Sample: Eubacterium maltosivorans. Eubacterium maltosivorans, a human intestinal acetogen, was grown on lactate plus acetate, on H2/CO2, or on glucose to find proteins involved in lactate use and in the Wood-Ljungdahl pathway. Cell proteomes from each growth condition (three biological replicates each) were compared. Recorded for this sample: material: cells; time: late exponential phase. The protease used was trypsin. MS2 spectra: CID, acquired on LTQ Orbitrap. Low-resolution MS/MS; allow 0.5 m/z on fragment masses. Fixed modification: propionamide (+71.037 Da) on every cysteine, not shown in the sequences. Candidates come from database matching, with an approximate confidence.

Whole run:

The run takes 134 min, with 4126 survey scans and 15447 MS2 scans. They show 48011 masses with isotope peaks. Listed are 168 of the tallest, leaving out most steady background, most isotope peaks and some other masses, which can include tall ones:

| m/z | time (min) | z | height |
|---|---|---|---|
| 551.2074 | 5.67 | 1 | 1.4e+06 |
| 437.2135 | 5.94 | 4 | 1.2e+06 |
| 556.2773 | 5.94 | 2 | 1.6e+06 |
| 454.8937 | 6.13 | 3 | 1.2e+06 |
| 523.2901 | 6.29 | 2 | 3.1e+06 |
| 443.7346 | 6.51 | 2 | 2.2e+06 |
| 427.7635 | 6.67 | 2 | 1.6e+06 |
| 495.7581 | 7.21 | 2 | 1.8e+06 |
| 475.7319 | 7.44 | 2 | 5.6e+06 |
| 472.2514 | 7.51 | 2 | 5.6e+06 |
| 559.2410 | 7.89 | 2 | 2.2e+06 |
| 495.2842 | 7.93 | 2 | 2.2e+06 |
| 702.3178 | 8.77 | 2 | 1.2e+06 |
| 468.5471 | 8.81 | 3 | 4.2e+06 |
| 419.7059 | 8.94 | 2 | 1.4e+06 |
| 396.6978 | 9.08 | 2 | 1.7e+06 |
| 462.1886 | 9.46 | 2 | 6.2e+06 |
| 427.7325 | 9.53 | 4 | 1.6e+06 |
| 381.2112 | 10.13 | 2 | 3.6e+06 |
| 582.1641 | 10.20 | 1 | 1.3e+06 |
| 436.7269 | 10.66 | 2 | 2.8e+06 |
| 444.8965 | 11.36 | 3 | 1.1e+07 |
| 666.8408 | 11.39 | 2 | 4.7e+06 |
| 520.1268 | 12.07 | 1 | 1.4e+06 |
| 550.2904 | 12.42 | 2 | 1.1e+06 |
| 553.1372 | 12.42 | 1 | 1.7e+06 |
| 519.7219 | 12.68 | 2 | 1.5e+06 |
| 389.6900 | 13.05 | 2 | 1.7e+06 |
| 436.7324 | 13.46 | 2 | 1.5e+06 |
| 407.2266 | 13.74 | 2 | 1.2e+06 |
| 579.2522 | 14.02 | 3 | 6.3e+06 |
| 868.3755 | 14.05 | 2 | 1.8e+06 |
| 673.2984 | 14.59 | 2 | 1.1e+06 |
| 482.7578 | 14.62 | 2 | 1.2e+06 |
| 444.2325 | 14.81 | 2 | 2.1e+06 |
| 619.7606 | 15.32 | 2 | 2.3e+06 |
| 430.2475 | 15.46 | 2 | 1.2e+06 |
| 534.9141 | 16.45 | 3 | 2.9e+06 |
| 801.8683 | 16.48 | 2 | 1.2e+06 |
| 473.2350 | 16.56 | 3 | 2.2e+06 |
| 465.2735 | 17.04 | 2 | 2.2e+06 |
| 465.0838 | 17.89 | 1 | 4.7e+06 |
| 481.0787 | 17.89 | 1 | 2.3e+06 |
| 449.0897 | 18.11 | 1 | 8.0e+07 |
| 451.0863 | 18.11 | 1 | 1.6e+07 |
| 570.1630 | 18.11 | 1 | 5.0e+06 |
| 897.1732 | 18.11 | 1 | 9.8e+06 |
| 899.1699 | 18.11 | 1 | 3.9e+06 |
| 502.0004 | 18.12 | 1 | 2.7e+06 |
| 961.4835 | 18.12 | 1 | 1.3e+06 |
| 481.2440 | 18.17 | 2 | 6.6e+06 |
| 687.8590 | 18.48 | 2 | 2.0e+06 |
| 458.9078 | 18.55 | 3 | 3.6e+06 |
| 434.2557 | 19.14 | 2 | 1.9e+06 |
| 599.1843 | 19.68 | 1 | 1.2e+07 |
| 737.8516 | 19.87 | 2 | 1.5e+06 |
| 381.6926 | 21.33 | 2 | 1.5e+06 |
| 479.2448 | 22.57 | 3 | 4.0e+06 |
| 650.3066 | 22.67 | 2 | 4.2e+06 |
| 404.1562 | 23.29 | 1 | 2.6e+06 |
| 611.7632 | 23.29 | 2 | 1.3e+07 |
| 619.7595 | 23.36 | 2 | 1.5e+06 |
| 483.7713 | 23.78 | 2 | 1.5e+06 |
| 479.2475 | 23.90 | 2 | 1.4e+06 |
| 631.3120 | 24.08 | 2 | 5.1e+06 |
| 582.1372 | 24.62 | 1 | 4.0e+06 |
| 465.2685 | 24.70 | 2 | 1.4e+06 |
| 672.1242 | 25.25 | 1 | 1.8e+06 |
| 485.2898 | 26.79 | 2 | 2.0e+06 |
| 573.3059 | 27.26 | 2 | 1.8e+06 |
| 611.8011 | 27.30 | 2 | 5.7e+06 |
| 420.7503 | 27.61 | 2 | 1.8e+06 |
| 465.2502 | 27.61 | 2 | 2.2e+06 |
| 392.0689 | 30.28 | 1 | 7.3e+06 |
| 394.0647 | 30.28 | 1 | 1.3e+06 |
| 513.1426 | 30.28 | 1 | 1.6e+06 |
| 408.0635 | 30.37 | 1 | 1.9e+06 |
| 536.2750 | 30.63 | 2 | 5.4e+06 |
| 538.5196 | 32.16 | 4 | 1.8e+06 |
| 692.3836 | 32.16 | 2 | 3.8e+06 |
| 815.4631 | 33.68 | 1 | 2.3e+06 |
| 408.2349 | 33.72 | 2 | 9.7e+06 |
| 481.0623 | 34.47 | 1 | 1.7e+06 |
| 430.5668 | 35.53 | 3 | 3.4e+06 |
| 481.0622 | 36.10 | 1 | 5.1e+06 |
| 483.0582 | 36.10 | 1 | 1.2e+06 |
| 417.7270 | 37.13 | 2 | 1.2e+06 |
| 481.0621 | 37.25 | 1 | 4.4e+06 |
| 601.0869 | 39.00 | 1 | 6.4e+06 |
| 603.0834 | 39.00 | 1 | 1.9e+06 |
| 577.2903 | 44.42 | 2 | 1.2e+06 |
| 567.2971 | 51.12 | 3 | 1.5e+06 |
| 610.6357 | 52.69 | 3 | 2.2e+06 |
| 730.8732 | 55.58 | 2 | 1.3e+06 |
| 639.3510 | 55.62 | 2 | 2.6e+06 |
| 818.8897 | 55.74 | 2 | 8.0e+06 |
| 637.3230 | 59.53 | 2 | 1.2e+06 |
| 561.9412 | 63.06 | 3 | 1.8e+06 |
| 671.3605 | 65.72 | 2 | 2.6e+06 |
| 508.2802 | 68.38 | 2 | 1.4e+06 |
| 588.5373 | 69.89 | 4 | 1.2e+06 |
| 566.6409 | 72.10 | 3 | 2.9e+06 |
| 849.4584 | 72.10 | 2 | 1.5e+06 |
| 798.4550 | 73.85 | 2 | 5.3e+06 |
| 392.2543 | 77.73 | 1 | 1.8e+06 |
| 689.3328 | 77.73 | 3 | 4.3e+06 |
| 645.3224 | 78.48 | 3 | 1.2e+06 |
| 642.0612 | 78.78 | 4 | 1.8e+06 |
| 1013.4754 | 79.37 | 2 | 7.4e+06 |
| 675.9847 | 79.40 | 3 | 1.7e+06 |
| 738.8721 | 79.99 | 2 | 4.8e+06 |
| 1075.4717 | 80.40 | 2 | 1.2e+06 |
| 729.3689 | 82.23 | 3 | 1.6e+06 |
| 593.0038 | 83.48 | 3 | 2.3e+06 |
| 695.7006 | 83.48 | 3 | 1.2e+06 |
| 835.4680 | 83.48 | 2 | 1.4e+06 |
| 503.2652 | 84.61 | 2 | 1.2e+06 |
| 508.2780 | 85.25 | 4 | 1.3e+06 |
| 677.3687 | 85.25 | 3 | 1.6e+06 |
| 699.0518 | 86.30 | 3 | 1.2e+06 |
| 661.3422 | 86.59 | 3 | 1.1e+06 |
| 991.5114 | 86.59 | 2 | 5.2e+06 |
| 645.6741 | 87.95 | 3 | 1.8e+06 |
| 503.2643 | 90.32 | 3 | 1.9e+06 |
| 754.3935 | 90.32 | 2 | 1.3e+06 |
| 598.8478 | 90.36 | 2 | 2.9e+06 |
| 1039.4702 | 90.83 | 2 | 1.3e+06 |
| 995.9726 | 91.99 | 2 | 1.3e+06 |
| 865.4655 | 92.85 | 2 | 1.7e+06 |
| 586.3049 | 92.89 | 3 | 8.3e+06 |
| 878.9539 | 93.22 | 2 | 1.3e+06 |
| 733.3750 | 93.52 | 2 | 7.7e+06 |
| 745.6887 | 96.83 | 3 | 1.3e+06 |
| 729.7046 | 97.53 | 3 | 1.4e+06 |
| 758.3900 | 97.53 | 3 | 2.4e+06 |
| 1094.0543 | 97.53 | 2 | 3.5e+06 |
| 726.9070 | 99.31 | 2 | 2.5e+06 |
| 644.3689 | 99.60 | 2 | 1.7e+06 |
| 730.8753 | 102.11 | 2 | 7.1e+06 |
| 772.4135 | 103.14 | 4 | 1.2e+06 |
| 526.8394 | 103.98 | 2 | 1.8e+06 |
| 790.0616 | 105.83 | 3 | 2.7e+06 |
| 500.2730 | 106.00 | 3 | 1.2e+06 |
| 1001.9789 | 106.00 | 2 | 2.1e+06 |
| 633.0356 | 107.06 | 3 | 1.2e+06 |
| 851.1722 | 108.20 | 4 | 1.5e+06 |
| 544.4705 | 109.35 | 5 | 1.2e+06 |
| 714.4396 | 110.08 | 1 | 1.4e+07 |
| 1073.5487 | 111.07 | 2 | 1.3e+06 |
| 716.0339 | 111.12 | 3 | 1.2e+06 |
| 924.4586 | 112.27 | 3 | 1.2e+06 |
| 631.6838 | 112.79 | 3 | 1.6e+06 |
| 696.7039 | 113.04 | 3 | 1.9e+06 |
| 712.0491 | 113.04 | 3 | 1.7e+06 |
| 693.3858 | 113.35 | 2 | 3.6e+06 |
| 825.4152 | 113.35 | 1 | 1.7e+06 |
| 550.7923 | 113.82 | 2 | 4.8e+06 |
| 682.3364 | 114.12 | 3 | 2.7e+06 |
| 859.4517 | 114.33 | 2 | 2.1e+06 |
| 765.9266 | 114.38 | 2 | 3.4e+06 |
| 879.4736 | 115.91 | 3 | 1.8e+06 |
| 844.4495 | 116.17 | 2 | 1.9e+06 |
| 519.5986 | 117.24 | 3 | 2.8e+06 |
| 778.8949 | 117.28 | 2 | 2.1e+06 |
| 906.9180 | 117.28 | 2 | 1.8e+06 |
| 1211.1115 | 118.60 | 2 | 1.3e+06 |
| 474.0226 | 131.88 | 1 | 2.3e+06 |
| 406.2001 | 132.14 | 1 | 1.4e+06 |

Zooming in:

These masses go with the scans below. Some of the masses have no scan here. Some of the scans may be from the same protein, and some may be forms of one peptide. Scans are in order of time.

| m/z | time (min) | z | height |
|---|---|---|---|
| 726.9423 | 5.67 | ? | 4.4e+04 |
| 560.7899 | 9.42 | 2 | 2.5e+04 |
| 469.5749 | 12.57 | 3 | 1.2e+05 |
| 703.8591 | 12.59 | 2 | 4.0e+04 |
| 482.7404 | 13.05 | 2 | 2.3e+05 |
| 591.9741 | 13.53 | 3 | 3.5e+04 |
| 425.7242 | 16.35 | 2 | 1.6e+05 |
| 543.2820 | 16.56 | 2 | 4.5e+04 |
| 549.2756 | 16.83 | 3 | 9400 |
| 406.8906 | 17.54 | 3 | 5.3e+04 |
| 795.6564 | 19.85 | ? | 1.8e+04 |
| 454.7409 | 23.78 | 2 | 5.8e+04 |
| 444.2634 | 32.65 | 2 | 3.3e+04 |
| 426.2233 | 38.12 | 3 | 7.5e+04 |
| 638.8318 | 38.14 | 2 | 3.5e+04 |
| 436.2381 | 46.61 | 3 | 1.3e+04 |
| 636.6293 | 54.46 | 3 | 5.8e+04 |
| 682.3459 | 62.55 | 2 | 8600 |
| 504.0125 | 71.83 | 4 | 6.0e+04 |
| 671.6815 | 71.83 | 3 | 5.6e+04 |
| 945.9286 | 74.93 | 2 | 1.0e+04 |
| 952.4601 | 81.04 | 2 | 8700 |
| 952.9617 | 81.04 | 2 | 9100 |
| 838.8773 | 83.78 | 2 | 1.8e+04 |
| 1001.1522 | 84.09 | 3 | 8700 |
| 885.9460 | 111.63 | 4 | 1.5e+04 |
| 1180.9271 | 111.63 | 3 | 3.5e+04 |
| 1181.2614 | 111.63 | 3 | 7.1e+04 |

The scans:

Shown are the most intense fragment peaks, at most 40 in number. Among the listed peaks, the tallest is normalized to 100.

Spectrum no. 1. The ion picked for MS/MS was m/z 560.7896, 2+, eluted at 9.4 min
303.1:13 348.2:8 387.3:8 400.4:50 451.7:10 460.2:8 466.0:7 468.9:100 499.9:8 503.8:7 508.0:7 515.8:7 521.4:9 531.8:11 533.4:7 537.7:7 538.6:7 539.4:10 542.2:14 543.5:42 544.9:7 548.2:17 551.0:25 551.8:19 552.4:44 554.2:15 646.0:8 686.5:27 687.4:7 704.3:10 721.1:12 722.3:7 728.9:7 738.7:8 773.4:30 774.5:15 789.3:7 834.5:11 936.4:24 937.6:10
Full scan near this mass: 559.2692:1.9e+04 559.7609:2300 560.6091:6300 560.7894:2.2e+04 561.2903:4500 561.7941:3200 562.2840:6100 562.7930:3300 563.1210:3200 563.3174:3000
Leading candidate: ALYSGNDPKR - 99%
Protein: 3-oxoacyl-[acyl-carrier-protein] synthase 2 (fabF, A0A4P9C408)
Peaks accounted for: 303.1 -> y2, 348.2 -> b3, 387.3 -> y7^2+, 400.4 -> y3, 468.9 -> y8^2+, 686.5 -> y6, 687.4 -> y6 M+1, 704.3 -> b7-NH3, 721.1 -> b7, 773.4 -> y7, 774.5 -> y7 M+1, 936.4 -> y8, 937.6 -> y8 M+1

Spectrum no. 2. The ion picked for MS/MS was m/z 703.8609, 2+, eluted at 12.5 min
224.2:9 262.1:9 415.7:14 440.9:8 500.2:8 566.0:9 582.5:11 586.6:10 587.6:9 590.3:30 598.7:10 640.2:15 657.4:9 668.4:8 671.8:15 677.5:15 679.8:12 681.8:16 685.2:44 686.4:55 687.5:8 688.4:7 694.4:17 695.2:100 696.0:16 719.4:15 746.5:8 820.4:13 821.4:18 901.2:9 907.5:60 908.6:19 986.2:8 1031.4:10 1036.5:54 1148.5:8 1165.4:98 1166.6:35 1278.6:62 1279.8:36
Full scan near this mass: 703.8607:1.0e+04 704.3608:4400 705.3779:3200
Leading candidate: KIEESTETLNSR - 99%
Protein: 3-oxoacyl-[acyl-carrier-protein] synthase 2 (fabF, A0A4P9C408)
Peaks accounted for: 224.2 -> b2-H2O, 262.1 -> y2, 500.2 -> b4, 590.3 -> y5, 640.2 -> y11^2+, 695.2 -> precursor-H2O^2+, 719.4 -> y6, 820.4 -> y7, 907.5 -> y8, 908.6 -> y8 M+1, 1031.4 -> b9, 1036.5 -> y9, 1148.5 -> y10-NH3, 1165.4 -> y10, 1278.6 -> y11, 1279.8 -> y11 M+1

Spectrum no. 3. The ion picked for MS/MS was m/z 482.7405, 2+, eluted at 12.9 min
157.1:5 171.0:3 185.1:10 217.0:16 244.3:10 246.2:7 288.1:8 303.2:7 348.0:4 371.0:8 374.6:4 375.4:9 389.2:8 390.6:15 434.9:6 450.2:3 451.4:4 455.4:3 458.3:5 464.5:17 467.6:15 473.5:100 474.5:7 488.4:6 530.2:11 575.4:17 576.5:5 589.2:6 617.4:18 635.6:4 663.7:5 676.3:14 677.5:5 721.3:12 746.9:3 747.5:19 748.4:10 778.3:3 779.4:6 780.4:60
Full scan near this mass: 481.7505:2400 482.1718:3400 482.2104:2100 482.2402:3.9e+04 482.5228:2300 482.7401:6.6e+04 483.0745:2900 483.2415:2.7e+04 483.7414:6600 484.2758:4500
Relative to scan 1, the neutral mass is about 156.10 Da lighter. The peaks in common include that scan's b7. Moved by the same mass, divided by the ion's charge: that scan's y3 to 244.3 (y2 here), y6 to 530.2 (y5 here), y7 to 617.4 (y6 here), y8 to 780.4 (y7 here), y8^2+ to 390.6 (y7^2+ here).
Leading candidate: ALYSGNDPK - 99%
Protein: 3-oxoacyl-[acyl-carrier-protein] synthase 2 (fabF, A0A4P9C408)
Peaks accounted for: 157.1 -> a2, 185.1 -> b2, 244.3 -> y2, 390.6 -> y7^2+, 455.4 -> y4-H2O, 530.2 -> y5, 589.2 -> b6-NH3, 617.4 -> y6, 721.3 -> b7, 780.4 -> y7

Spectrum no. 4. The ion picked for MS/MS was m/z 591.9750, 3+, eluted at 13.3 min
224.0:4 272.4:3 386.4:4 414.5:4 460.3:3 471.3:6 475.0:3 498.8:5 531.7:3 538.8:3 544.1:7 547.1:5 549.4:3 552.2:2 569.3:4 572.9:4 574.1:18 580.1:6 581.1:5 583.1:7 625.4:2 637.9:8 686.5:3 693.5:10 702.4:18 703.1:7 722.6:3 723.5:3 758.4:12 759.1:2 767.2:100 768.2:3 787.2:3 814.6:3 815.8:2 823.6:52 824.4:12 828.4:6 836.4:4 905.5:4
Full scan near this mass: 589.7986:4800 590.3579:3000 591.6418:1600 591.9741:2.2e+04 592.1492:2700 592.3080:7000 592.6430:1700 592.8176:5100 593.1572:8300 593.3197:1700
Leading candidate: KIEESTETLNSRGPGR - 99%
Protein: 3-oxoacyl-[acyl-carrier-protein] synthase 2 (fabF, A0A4P9C408)
Peaks accounted for: 386.4 -> y4, 569.3 -> b5-H2O, 637.9 -> y12^2+, 693.5 -> y13-H2O^2+, 702.4 -> y13^2+, 767.2 -> y14^2+, 823.6 -> y15^2+

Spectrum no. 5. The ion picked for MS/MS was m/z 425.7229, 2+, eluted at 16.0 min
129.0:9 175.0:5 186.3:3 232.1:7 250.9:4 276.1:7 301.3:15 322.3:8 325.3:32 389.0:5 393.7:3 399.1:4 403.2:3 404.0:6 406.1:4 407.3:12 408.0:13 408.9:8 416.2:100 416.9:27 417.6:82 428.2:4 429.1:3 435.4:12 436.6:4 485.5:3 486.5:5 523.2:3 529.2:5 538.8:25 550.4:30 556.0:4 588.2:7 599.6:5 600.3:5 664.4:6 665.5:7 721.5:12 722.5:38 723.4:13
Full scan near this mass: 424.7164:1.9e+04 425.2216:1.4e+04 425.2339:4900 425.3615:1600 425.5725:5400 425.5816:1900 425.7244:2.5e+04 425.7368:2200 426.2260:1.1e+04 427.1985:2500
Leading candidate: no reliable match

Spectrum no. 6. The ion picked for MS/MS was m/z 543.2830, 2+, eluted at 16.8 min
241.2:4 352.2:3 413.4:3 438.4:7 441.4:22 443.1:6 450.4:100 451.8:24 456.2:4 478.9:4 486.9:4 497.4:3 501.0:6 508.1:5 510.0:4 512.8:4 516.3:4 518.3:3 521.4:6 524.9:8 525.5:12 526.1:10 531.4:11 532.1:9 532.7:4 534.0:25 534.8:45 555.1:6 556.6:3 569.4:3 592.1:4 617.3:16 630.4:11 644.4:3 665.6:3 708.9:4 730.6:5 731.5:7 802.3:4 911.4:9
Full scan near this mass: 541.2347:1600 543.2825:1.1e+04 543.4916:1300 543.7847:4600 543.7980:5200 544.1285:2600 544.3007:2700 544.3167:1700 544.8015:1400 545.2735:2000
Leading candidate: ADPATVEQVR - 99%
Protein: ABC transporter permease (CPZ25_008145, A0A4P9C959)
Peaks accounted for: 441.4 -> y8-H2O^2+, 450.4 -> y8^2+, 456.2 -> b5, 531.4 -> y4, 534.0 -> precursor-H2O^2+, 555.1 -> b6, 630.4 -> y5, 731.5 -> y6, 802.3 -> y7, 911.4 -> b9

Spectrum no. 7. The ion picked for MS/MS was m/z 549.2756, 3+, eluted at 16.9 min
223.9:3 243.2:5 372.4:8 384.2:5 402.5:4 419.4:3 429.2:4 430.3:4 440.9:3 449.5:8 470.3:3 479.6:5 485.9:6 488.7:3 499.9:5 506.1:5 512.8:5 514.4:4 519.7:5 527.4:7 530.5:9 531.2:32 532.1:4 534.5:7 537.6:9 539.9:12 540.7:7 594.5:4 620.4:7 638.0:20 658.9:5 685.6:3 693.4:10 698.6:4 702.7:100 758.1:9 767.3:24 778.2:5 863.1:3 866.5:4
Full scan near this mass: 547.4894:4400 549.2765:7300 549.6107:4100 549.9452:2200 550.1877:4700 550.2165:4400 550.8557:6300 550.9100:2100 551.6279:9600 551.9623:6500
Against scan 4, this peptide measures about 128.10 Da lighter. The peaks in common include scan 4's y12^2+, y13^2+ and y14^2+.
Leading candidate: IEESTETLNSRGPGR - 95%
Protein: 3-oxoacyl-[acyl-carrier-protein] synthase 2 (fabF, A0A4P9C408)
Peaks accounted for: 243.2 -> b2, 594.5 -> y11^2+, 638.0 -> y12^2+, 693.4 -> y13-H2O^2+, 702.7 -> y13^2+, 758.1 -> y14-H2O^2+, 767.3 -> y14^2+

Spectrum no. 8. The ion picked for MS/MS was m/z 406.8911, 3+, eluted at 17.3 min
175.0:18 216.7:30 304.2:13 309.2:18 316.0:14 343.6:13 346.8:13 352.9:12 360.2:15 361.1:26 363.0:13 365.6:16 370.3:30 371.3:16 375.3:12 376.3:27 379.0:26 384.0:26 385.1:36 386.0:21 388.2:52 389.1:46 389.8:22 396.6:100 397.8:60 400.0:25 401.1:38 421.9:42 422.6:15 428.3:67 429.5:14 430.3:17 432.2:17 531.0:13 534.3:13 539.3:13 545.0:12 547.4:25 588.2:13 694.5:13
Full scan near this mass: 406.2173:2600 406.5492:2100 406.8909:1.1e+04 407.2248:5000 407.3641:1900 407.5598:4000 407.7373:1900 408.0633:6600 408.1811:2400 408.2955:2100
Leading candidate: RASIPFDKER - 99%
Protein: 3-oxoacyl-[acyl-carrier-protein] synthase 2 (fabF, A0A4P9C408)
Peaks accounted for: 175.0 -> y1, 216.7 -> y3^2+, 304.2 -> y2, 396.6 -> y6^2+, 401.1 -> precursor-H2O^3+, 428.3 -> b4, 429.5 -> b4 M+1, 432.2 -> y3, 547.4 -> y4, 694.5 -> y5

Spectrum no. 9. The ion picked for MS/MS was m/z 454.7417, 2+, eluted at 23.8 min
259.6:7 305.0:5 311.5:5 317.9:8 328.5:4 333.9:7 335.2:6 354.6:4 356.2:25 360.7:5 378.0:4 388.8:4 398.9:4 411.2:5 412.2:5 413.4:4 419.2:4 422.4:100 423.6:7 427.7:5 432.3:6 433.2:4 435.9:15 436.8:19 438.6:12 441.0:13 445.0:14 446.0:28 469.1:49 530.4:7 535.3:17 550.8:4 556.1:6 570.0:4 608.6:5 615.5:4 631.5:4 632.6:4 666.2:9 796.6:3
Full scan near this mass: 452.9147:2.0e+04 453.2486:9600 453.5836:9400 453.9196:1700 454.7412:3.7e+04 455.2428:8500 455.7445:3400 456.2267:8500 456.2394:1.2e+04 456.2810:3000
Leading candidate: ELMISSTK - 80%
Protein: 3-oxoacyl-[acyl-carrier-protein] synthase 2 (fabF, A0A4P9C408), if the peptide is right
Peaks accounted for: 335.2 -> y3, 356.2 -> b3-H2O, 422.4 -> y4, 446.0 -> precursor-H2O^2+, 535.3 -> y5, 666.2 -> y6

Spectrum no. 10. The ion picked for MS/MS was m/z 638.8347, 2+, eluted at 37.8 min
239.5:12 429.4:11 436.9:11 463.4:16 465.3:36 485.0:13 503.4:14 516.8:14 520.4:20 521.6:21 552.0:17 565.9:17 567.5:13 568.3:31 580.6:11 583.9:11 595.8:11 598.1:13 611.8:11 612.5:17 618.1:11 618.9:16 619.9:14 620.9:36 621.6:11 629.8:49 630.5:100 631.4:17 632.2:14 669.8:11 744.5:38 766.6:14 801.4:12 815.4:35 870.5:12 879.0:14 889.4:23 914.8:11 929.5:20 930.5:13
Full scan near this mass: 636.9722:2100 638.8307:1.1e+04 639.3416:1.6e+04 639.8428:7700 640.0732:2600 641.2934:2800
Leading candidate: SMENALKDGALK - 99%
Protein: 3-oxoacyl-[acyl-carrier-protein] synthase 2 (fabF, A0A4P9C408)
Peaks accounted for: 465.3 -> y9^2+, 503.4 -> y5, 629.8 -> precursor-H2O^2+, 744.5 -> y7, 815.4 -> y8, 889.4 -> b8, 929.5 -> y9, 930.5 -> y9 M+1

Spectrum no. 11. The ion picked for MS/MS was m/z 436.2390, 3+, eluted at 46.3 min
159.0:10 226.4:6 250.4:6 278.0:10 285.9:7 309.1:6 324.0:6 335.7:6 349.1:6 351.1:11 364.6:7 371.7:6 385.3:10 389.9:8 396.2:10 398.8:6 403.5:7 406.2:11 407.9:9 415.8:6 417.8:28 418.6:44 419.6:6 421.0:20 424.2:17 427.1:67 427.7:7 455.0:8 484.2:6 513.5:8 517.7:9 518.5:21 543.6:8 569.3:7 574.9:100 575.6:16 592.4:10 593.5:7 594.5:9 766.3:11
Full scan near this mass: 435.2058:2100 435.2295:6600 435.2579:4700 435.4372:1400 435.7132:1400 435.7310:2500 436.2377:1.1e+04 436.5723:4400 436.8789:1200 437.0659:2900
Leading candidate: unknown

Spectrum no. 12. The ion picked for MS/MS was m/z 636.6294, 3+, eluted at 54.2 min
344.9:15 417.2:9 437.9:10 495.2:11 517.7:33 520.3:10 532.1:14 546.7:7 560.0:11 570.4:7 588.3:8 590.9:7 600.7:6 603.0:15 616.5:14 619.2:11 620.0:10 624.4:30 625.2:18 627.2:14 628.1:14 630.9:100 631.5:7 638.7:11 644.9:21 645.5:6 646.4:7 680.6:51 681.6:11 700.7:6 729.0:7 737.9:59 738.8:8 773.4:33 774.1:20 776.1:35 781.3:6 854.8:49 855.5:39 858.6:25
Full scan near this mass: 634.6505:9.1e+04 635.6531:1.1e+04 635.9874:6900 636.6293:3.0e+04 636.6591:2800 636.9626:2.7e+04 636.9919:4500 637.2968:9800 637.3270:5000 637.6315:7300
Leading candidate: QAYADAGLEDADIERDR - 99%
Protein: 3-oxoacyl-[acyl-carrier-protein] synthase 2 (fabF, A0A4P9C408)
Peaks accounted for: 344.9 -> y5^2+, 417.2 -> b4-NH3, 437.9 -> y7^2+, 495.2 -> y8^2+, 517.7 -> b10^2+, 560.0 -> y9^2+, 570.4 -> y15^3+, 616.5 -> y10^2+, 630.9 -> precursor-H2O^3+, 644.9 -> y11^2+, 680.6 -> y12^2+, 729.0 -> y13-H2O^2+, 737.9 -> y13^2+, 773.4 -> y14^2+, 854.8 -> y15^2+

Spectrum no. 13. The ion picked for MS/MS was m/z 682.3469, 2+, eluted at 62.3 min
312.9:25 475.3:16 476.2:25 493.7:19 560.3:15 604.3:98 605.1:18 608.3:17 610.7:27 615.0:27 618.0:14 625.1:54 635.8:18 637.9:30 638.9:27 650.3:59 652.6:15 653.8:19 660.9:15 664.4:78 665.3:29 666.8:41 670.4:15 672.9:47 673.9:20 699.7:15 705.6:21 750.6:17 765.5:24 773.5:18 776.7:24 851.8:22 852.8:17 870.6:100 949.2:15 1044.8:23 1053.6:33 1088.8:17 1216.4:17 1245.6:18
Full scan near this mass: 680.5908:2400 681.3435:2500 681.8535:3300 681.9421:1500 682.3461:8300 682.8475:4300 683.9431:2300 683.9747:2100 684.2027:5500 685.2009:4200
Leading candidate: GVYSSPEEVLQR - 90%
Protein: Peptidase M16 (CPZ25_006510, A0A4P9C6H6)
Peaks accounted for: 476.2 -> b5-H2O, 604.3 -> y10^2+, 653.8 -> y11^2+, 672.9 -> precursor-H2O^2+, 773.5 -> y6, 870.6 -> y7, 1044.8 -> y9

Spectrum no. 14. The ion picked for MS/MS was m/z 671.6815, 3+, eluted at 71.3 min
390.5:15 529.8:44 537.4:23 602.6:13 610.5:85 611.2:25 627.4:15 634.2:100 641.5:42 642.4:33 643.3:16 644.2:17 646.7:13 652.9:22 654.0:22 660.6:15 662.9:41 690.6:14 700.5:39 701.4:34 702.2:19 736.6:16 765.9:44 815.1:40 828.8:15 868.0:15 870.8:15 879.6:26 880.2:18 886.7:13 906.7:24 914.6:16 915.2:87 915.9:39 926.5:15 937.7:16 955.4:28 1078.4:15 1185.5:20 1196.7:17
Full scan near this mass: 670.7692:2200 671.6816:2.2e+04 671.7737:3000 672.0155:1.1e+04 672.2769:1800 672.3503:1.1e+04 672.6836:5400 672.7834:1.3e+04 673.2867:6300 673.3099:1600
Leading candidate: LAAEVKDLDTEQYFSKR - 99%
Protein: 3-oxoacyl-[acyl-carrier-protein] synthase 2 (fabF, A0A4P9C408)
Peaks accounted for: 390.5 -> y3, 529.8 -> y8^2+, 537.4 -> y4, 610.5 -> y15^3+, 634.2 -> y16^3+, 644.2 -> y10^2+, 700.5 -> y5, 815.1 -> y13^2+, 879.6 -> y14^2+, 915.2 -> y15^2+, 955.4 -> b9, 1185.5 -> b11

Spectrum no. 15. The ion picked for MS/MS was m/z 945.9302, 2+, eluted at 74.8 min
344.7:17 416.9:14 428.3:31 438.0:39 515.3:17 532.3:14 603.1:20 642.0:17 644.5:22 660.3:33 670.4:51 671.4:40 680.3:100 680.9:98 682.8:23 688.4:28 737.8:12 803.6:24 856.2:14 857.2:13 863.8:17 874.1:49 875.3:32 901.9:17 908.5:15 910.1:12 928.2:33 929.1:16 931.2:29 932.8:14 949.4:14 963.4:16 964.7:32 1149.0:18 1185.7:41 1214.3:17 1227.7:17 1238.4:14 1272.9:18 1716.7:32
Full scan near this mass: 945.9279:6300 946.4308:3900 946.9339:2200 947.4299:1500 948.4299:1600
Leading candidate: [Gln->pyro-Glu]-QAYADAGLEDADIERDR - 99%
Protein: 3-oxoacyl-[acyl-carrier-protein] synthase 2 (fabF, A0A4P9C408)
Peaks accounted for: 416.9 -> b4, 515.3 -> b5-NH3, 532.3 -> b5, 603.1 -> b6, 660.3 -> b7, 670.4 -> y5-H2O, 680.3 -> y12^2+, 688.4 -> y5, 737.8 -> y13^2+, 803.6 -> y6, 874.1 -> y7, 1716.7 -> b16

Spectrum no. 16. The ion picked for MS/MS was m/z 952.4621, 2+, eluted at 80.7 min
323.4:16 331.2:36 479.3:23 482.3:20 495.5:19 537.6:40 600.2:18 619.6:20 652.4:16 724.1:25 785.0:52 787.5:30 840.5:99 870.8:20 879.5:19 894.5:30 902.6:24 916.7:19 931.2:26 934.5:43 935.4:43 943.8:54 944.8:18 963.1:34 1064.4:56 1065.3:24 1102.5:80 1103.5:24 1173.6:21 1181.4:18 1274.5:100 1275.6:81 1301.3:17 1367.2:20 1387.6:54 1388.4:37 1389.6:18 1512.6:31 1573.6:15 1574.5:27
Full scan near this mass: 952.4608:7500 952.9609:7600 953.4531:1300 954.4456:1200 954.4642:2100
Leading candidate: CGVGEITAFDTSDYKVK - 99%
Protein: 3-oxoacyl-[acyl-carrier-protein] synthase 2 (fabF, A0A4P9C408)
Peaks accounted for: 331.2 -> b3, 537.6 -> y4, 652.4 -> y5, 787.5 -> y14^2+, 840.5 -> y7, 879.5 -> b16^2+, 943.8 -> precursor-H2O^2+, 1064.4 -> b10, 1065.3 -> b10 M+1, 1102.5 -> y9, 1103.5 -> y9 M+1, 1173.6 -> y10, 1274.5 -> y11, 1275.6 -> y11 M+1, 1387.6 -> y12, 1512.6 -> b14-H2O, 1573.6 -> y14

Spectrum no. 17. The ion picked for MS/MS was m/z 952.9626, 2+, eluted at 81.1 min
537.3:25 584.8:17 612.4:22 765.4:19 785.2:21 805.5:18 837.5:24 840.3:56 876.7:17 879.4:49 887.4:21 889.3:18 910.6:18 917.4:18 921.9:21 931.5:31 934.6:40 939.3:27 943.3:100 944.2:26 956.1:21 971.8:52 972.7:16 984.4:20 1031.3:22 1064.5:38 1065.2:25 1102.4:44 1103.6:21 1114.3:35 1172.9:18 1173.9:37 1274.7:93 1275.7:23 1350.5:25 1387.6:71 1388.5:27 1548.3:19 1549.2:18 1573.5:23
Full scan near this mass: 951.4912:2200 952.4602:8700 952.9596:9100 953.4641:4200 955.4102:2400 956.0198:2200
Leading candidate: CGVGEITAFDTSDYKVK isolated at M+1 - 99%
Protein: 3-oxoacyl-[acyl-carrier-protein] synthase 2 (fabF, A0A4P9C408)
Peaks accounted for: 537.3 -> y4, 612.4 -> b6-H2O, 840.3 -> y7, 879.4 -> b16^2+, 943.3 -> precursor-H2O^2+, 1064.5 -> b10, 1102.4 -> y9, 1103.6 -> y9 M+1, 1274.7 -> y11, 1275.7 -> y11 M+1, 1387.6 -> y12, 1388.5 -> y12 M+1

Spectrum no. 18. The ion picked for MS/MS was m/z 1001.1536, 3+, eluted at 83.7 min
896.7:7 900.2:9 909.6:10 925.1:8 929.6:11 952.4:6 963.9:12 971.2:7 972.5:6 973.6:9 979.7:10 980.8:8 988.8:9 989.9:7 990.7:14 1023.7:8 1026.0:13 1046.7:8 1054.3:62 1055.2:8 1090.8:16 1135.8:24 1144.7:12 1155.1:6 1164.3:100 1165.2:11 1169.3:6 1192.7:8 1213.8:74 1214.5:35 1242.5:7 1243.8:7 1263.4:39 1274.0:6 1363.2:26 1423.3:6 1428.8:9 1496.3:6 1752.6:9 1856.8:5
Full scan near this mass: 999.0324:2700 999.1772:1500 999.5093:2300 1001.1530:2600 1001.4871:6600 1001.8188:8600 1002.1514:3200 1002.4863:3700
Leading candidate: IYAEVVGYGASCDAHHITAPLEDGSGAVK - 90%
Protein: 3-oxoacyl-[acyl-carrier-protein] synthase 2 (fabF, A0A4P9C408)
Peaks accounted for: 929.6 -> b17^2+, 952.4 -> b9, 963.9 -> y28^3+, 971.2 -> b18-H2O^2+, 972.5 -> y10, 979.7 -> b18^2+, 1023.7 -> b10, 1026.0 -> y20^2+, 1054.3 -> y21^2+, 1135.8 -> y22^2+, 1144.7 -> y12, 1155.1 -> y23-H2O^2+, 1164.3 -> y23^2+, 1213.8 -> y24^2+, 1242.5 -> b23^2+, 1263.4 -> y25^2+, 1363.2 -> y27^2+

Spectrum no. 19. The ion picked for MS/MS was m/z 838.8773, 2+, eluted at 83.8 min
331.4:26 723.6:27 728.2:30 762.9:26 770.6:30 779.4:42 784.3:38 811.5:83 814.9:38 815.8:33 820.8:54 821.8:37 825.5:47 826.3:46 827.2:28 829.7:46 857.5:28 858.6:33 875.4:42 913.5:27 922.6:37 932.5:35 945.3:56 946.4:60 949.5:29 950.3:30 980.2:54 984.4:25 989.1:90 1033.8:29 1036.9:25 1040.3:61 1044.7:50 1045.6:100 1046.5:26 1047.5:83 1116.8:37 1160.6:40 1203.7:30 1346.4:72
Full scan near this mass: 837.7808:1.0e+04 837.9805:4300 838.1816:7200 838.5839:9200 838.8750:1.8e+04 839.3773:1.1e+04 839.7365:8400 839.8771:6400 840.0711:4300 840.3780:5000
Compared with scan 16, the neutral mass is about 227.17 Da lighter. Moved by the same mass: that scan's y9 to 875.4 (y7 here), y10 to 946.4 (y8 here), y11 to 1047.5 (y9 here), y12 to 1160.6 (y10 here), y14 to 1346.4 (y12 here).
Leading candidate: CGVGEITAFDTSDYK - 99%
Protein: 3-oxoacyl-[acyl-carrier-protein] synthase 2 (fabF, A0A4P9C408)
Peaks accounted for: 723.6 -> y13^2+, 728.2 -> y6, 829.7 -> precursor-H2O^2+, 875.4 -> y7, 946.4 -> y8, 949.5 -> b9, 1047.5 -> y9, 1160.6 -> y10, 1346.4 -> y12

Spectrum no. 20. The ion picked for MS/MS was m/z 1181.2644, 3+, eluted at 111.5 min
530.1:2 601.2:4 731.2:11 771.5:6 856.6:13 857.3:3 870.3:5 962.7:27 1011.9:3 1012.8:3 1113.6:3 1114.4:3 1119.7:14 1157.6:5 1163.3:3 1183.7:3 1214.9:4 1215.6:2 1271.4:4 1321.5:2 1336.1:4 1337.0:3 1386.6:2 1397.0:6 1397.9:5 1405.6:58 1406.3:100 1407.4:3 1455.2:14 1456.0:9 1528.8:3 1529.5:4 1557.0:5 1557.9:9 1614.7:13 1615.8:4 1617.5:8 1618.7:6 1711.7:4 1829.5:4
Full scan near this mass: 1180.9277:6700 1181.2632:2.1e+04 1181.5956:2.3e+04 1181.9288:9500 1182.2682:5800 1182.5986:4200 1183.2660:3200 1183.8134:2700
Leading candidate: ALQDGFVPATLNYQVPDPECDLNVVPNEGVKK isolated at M+1 - 90%
Protein: 3-oxoacyl-[acyl-carrier-protein] synthase 2 (fabF, A0A4P9C408)
Peaks accounted for: 731.2 -> b7, 856.6 -> y15^2+, 870.3 -> y8, 962.7 -> y17^2+, 1011.9 -> y18^2+, 1119.7 -> y30^3+, 1157.6 -> y20^2+, 1271.4 -> y22^2+, 1321.5 -> y23^2+, 1336.1 -> b24^2+, 1405.6 -> y25^2+, 1455.2 -> y26^2+, 1528.8 -> y27^2+, 1557.0 -> y28^2+, 1614.7 -> y14 or y29^2+, 1617.5 -> b15, 1618.7 -> b15 M+1, 1711.7 -> y15

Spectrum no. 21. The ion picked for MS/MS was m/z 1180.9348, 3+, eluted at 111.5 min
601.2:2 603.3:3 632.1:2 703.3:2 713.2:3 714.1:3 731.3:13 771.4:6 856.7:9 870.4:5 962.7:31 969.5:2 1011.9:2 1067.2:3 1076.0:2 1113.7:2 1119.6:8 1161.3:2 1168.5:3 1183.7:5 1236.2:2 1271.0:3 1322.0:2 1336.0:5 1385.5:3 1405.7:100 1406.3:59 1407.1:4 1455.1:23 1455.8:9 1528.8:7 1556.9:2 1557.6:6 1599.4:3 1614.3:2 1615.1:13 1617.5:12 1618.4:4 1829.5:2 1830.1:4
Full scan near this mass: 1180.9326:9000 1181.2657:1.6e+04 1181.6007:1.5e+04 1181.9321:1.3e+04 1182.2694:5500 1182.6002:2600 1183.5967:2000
Leading candidate: ALQDGFVPATLNYQVPDPECDLNVVPNEGVKK - 90%
Protein: 3-oxoacyl-[acyl-carrier-protein] synthase 2 (fabF, A0A4P9C408)
Peaks accounted for: 713.2 -> b7-H2O, 731.3 -> b7, 771.4 -> y7, 856.7 -> y15^2+, 870.4 -> y8, 962.7 -> y17^2+, 969.5 -> y9, 1067.2 -> y19-H2O^2+, 1076.0 -> y19^2+, 1113.7 -> b11, 1119.6 -> y30^3+, 1271.0 -> y22^2+, 1322.0 -> y23^2+, 1336.0 -> b24^2+, 1405.7 -> y25^2+, 1455.1 -> y26^2+, 1528.8 -> y27^2+, 1557.6 -> y28^2+, 1615.1 -> y29^2+, 1617.5 -> b15, 1618.4 -> b15 M+1

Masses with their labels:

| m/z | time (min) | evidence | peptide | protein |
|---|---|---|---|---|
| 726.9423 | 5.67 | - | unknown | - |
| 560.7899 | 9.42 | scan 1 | ALYSGNDPKR | fabF |
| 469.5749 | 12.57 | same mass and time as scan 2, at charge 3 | KIEESTETLNSR | fabF |
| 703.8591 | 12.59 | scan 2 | KIEESTETLNSR | fabF |
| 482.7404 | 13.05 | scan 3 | ALYSGNDPK | fabF |
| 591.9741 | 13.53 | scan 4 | KIEESTETLNSRGPGR | fabF |
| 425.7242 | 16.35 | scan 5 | unknown | - |
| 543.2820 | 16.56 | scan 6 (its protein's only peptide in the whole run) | ADPATVEQVR | ABC transporter permease (A0A4P9C959) (rests on one peptide) |
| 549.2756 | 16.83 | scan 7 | IEESTETLNSRGPGR | fabF |
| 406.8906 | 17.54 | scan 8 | RASIPFDKER | fabF |
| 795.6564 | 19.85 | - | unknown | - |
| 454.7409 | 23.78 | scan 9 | ELMISSTK (uncertain) | fabF, if the peptide is right |
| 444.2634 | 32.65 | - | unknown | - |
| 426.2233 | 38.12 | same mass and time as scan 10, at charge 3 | SMENALKDGALK | fabF |
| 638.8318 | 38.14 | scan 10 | SMENALKDGALK | fabF |
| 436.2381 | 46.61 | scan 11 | unknown | - |
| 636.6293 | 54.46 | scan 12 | QAYADAGLEDADIERDR | fabF |
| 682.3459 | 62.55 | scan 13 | GVYSSPEEVLQR | Peptidase M16 (A0A4P9C6H6) |
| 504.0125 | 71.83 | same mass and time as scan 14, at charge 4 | LAAEVKDLDTEQYFSKR | fabF |
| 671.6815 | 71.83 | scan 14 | LAAEVKDLDTEQYFSKR | fabF |
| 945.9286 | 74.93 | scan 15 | [Gln->pyro-Glu]-QAYADAGLEDADIERDR | fabF |
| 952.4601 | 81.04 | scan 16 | CGVGEITAFDTSDYKVK | fabF |
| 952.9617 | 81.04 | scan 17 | CGVGEITAFDTSDYKVK isolated at M+1 | fabF |
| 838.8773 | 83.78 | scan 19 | CGVGEITAFDTSDYK | fabF |
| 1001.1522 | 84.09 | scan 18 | IYAEVVGYGASCDAHHITAPLEDGSGAVK | fabF |
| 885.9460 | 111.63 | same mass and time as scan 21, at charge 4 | ALQDGFVPATLNYQVPDPECDLNVVPNEGVKK | fabF |
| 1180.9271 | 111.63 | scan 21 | ALQDGFVPATLNYQVPDPECDLNVVPNEGVKK | fabF |
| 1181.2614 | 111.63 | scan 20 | ALQDGFVPATLNYQVPDPECDLNVVPNEGVKK isolated at M+1 | fabF |

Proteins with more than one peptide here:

- Scans 1, 2, 3, 4, 7, 8, 10, 12, 14, 15, 16, 17, 18, 19, 20 and 21: 13 peptides of 3-oxoacyl-[acyl-carrier-protein] synthase 2 (fabF, A0A4P9C408). These scans cover residues 31-64, 82-98, 112-127, 206-224, 251-291 and 354-385 of its 411 residues. Scan 9 may belong here too.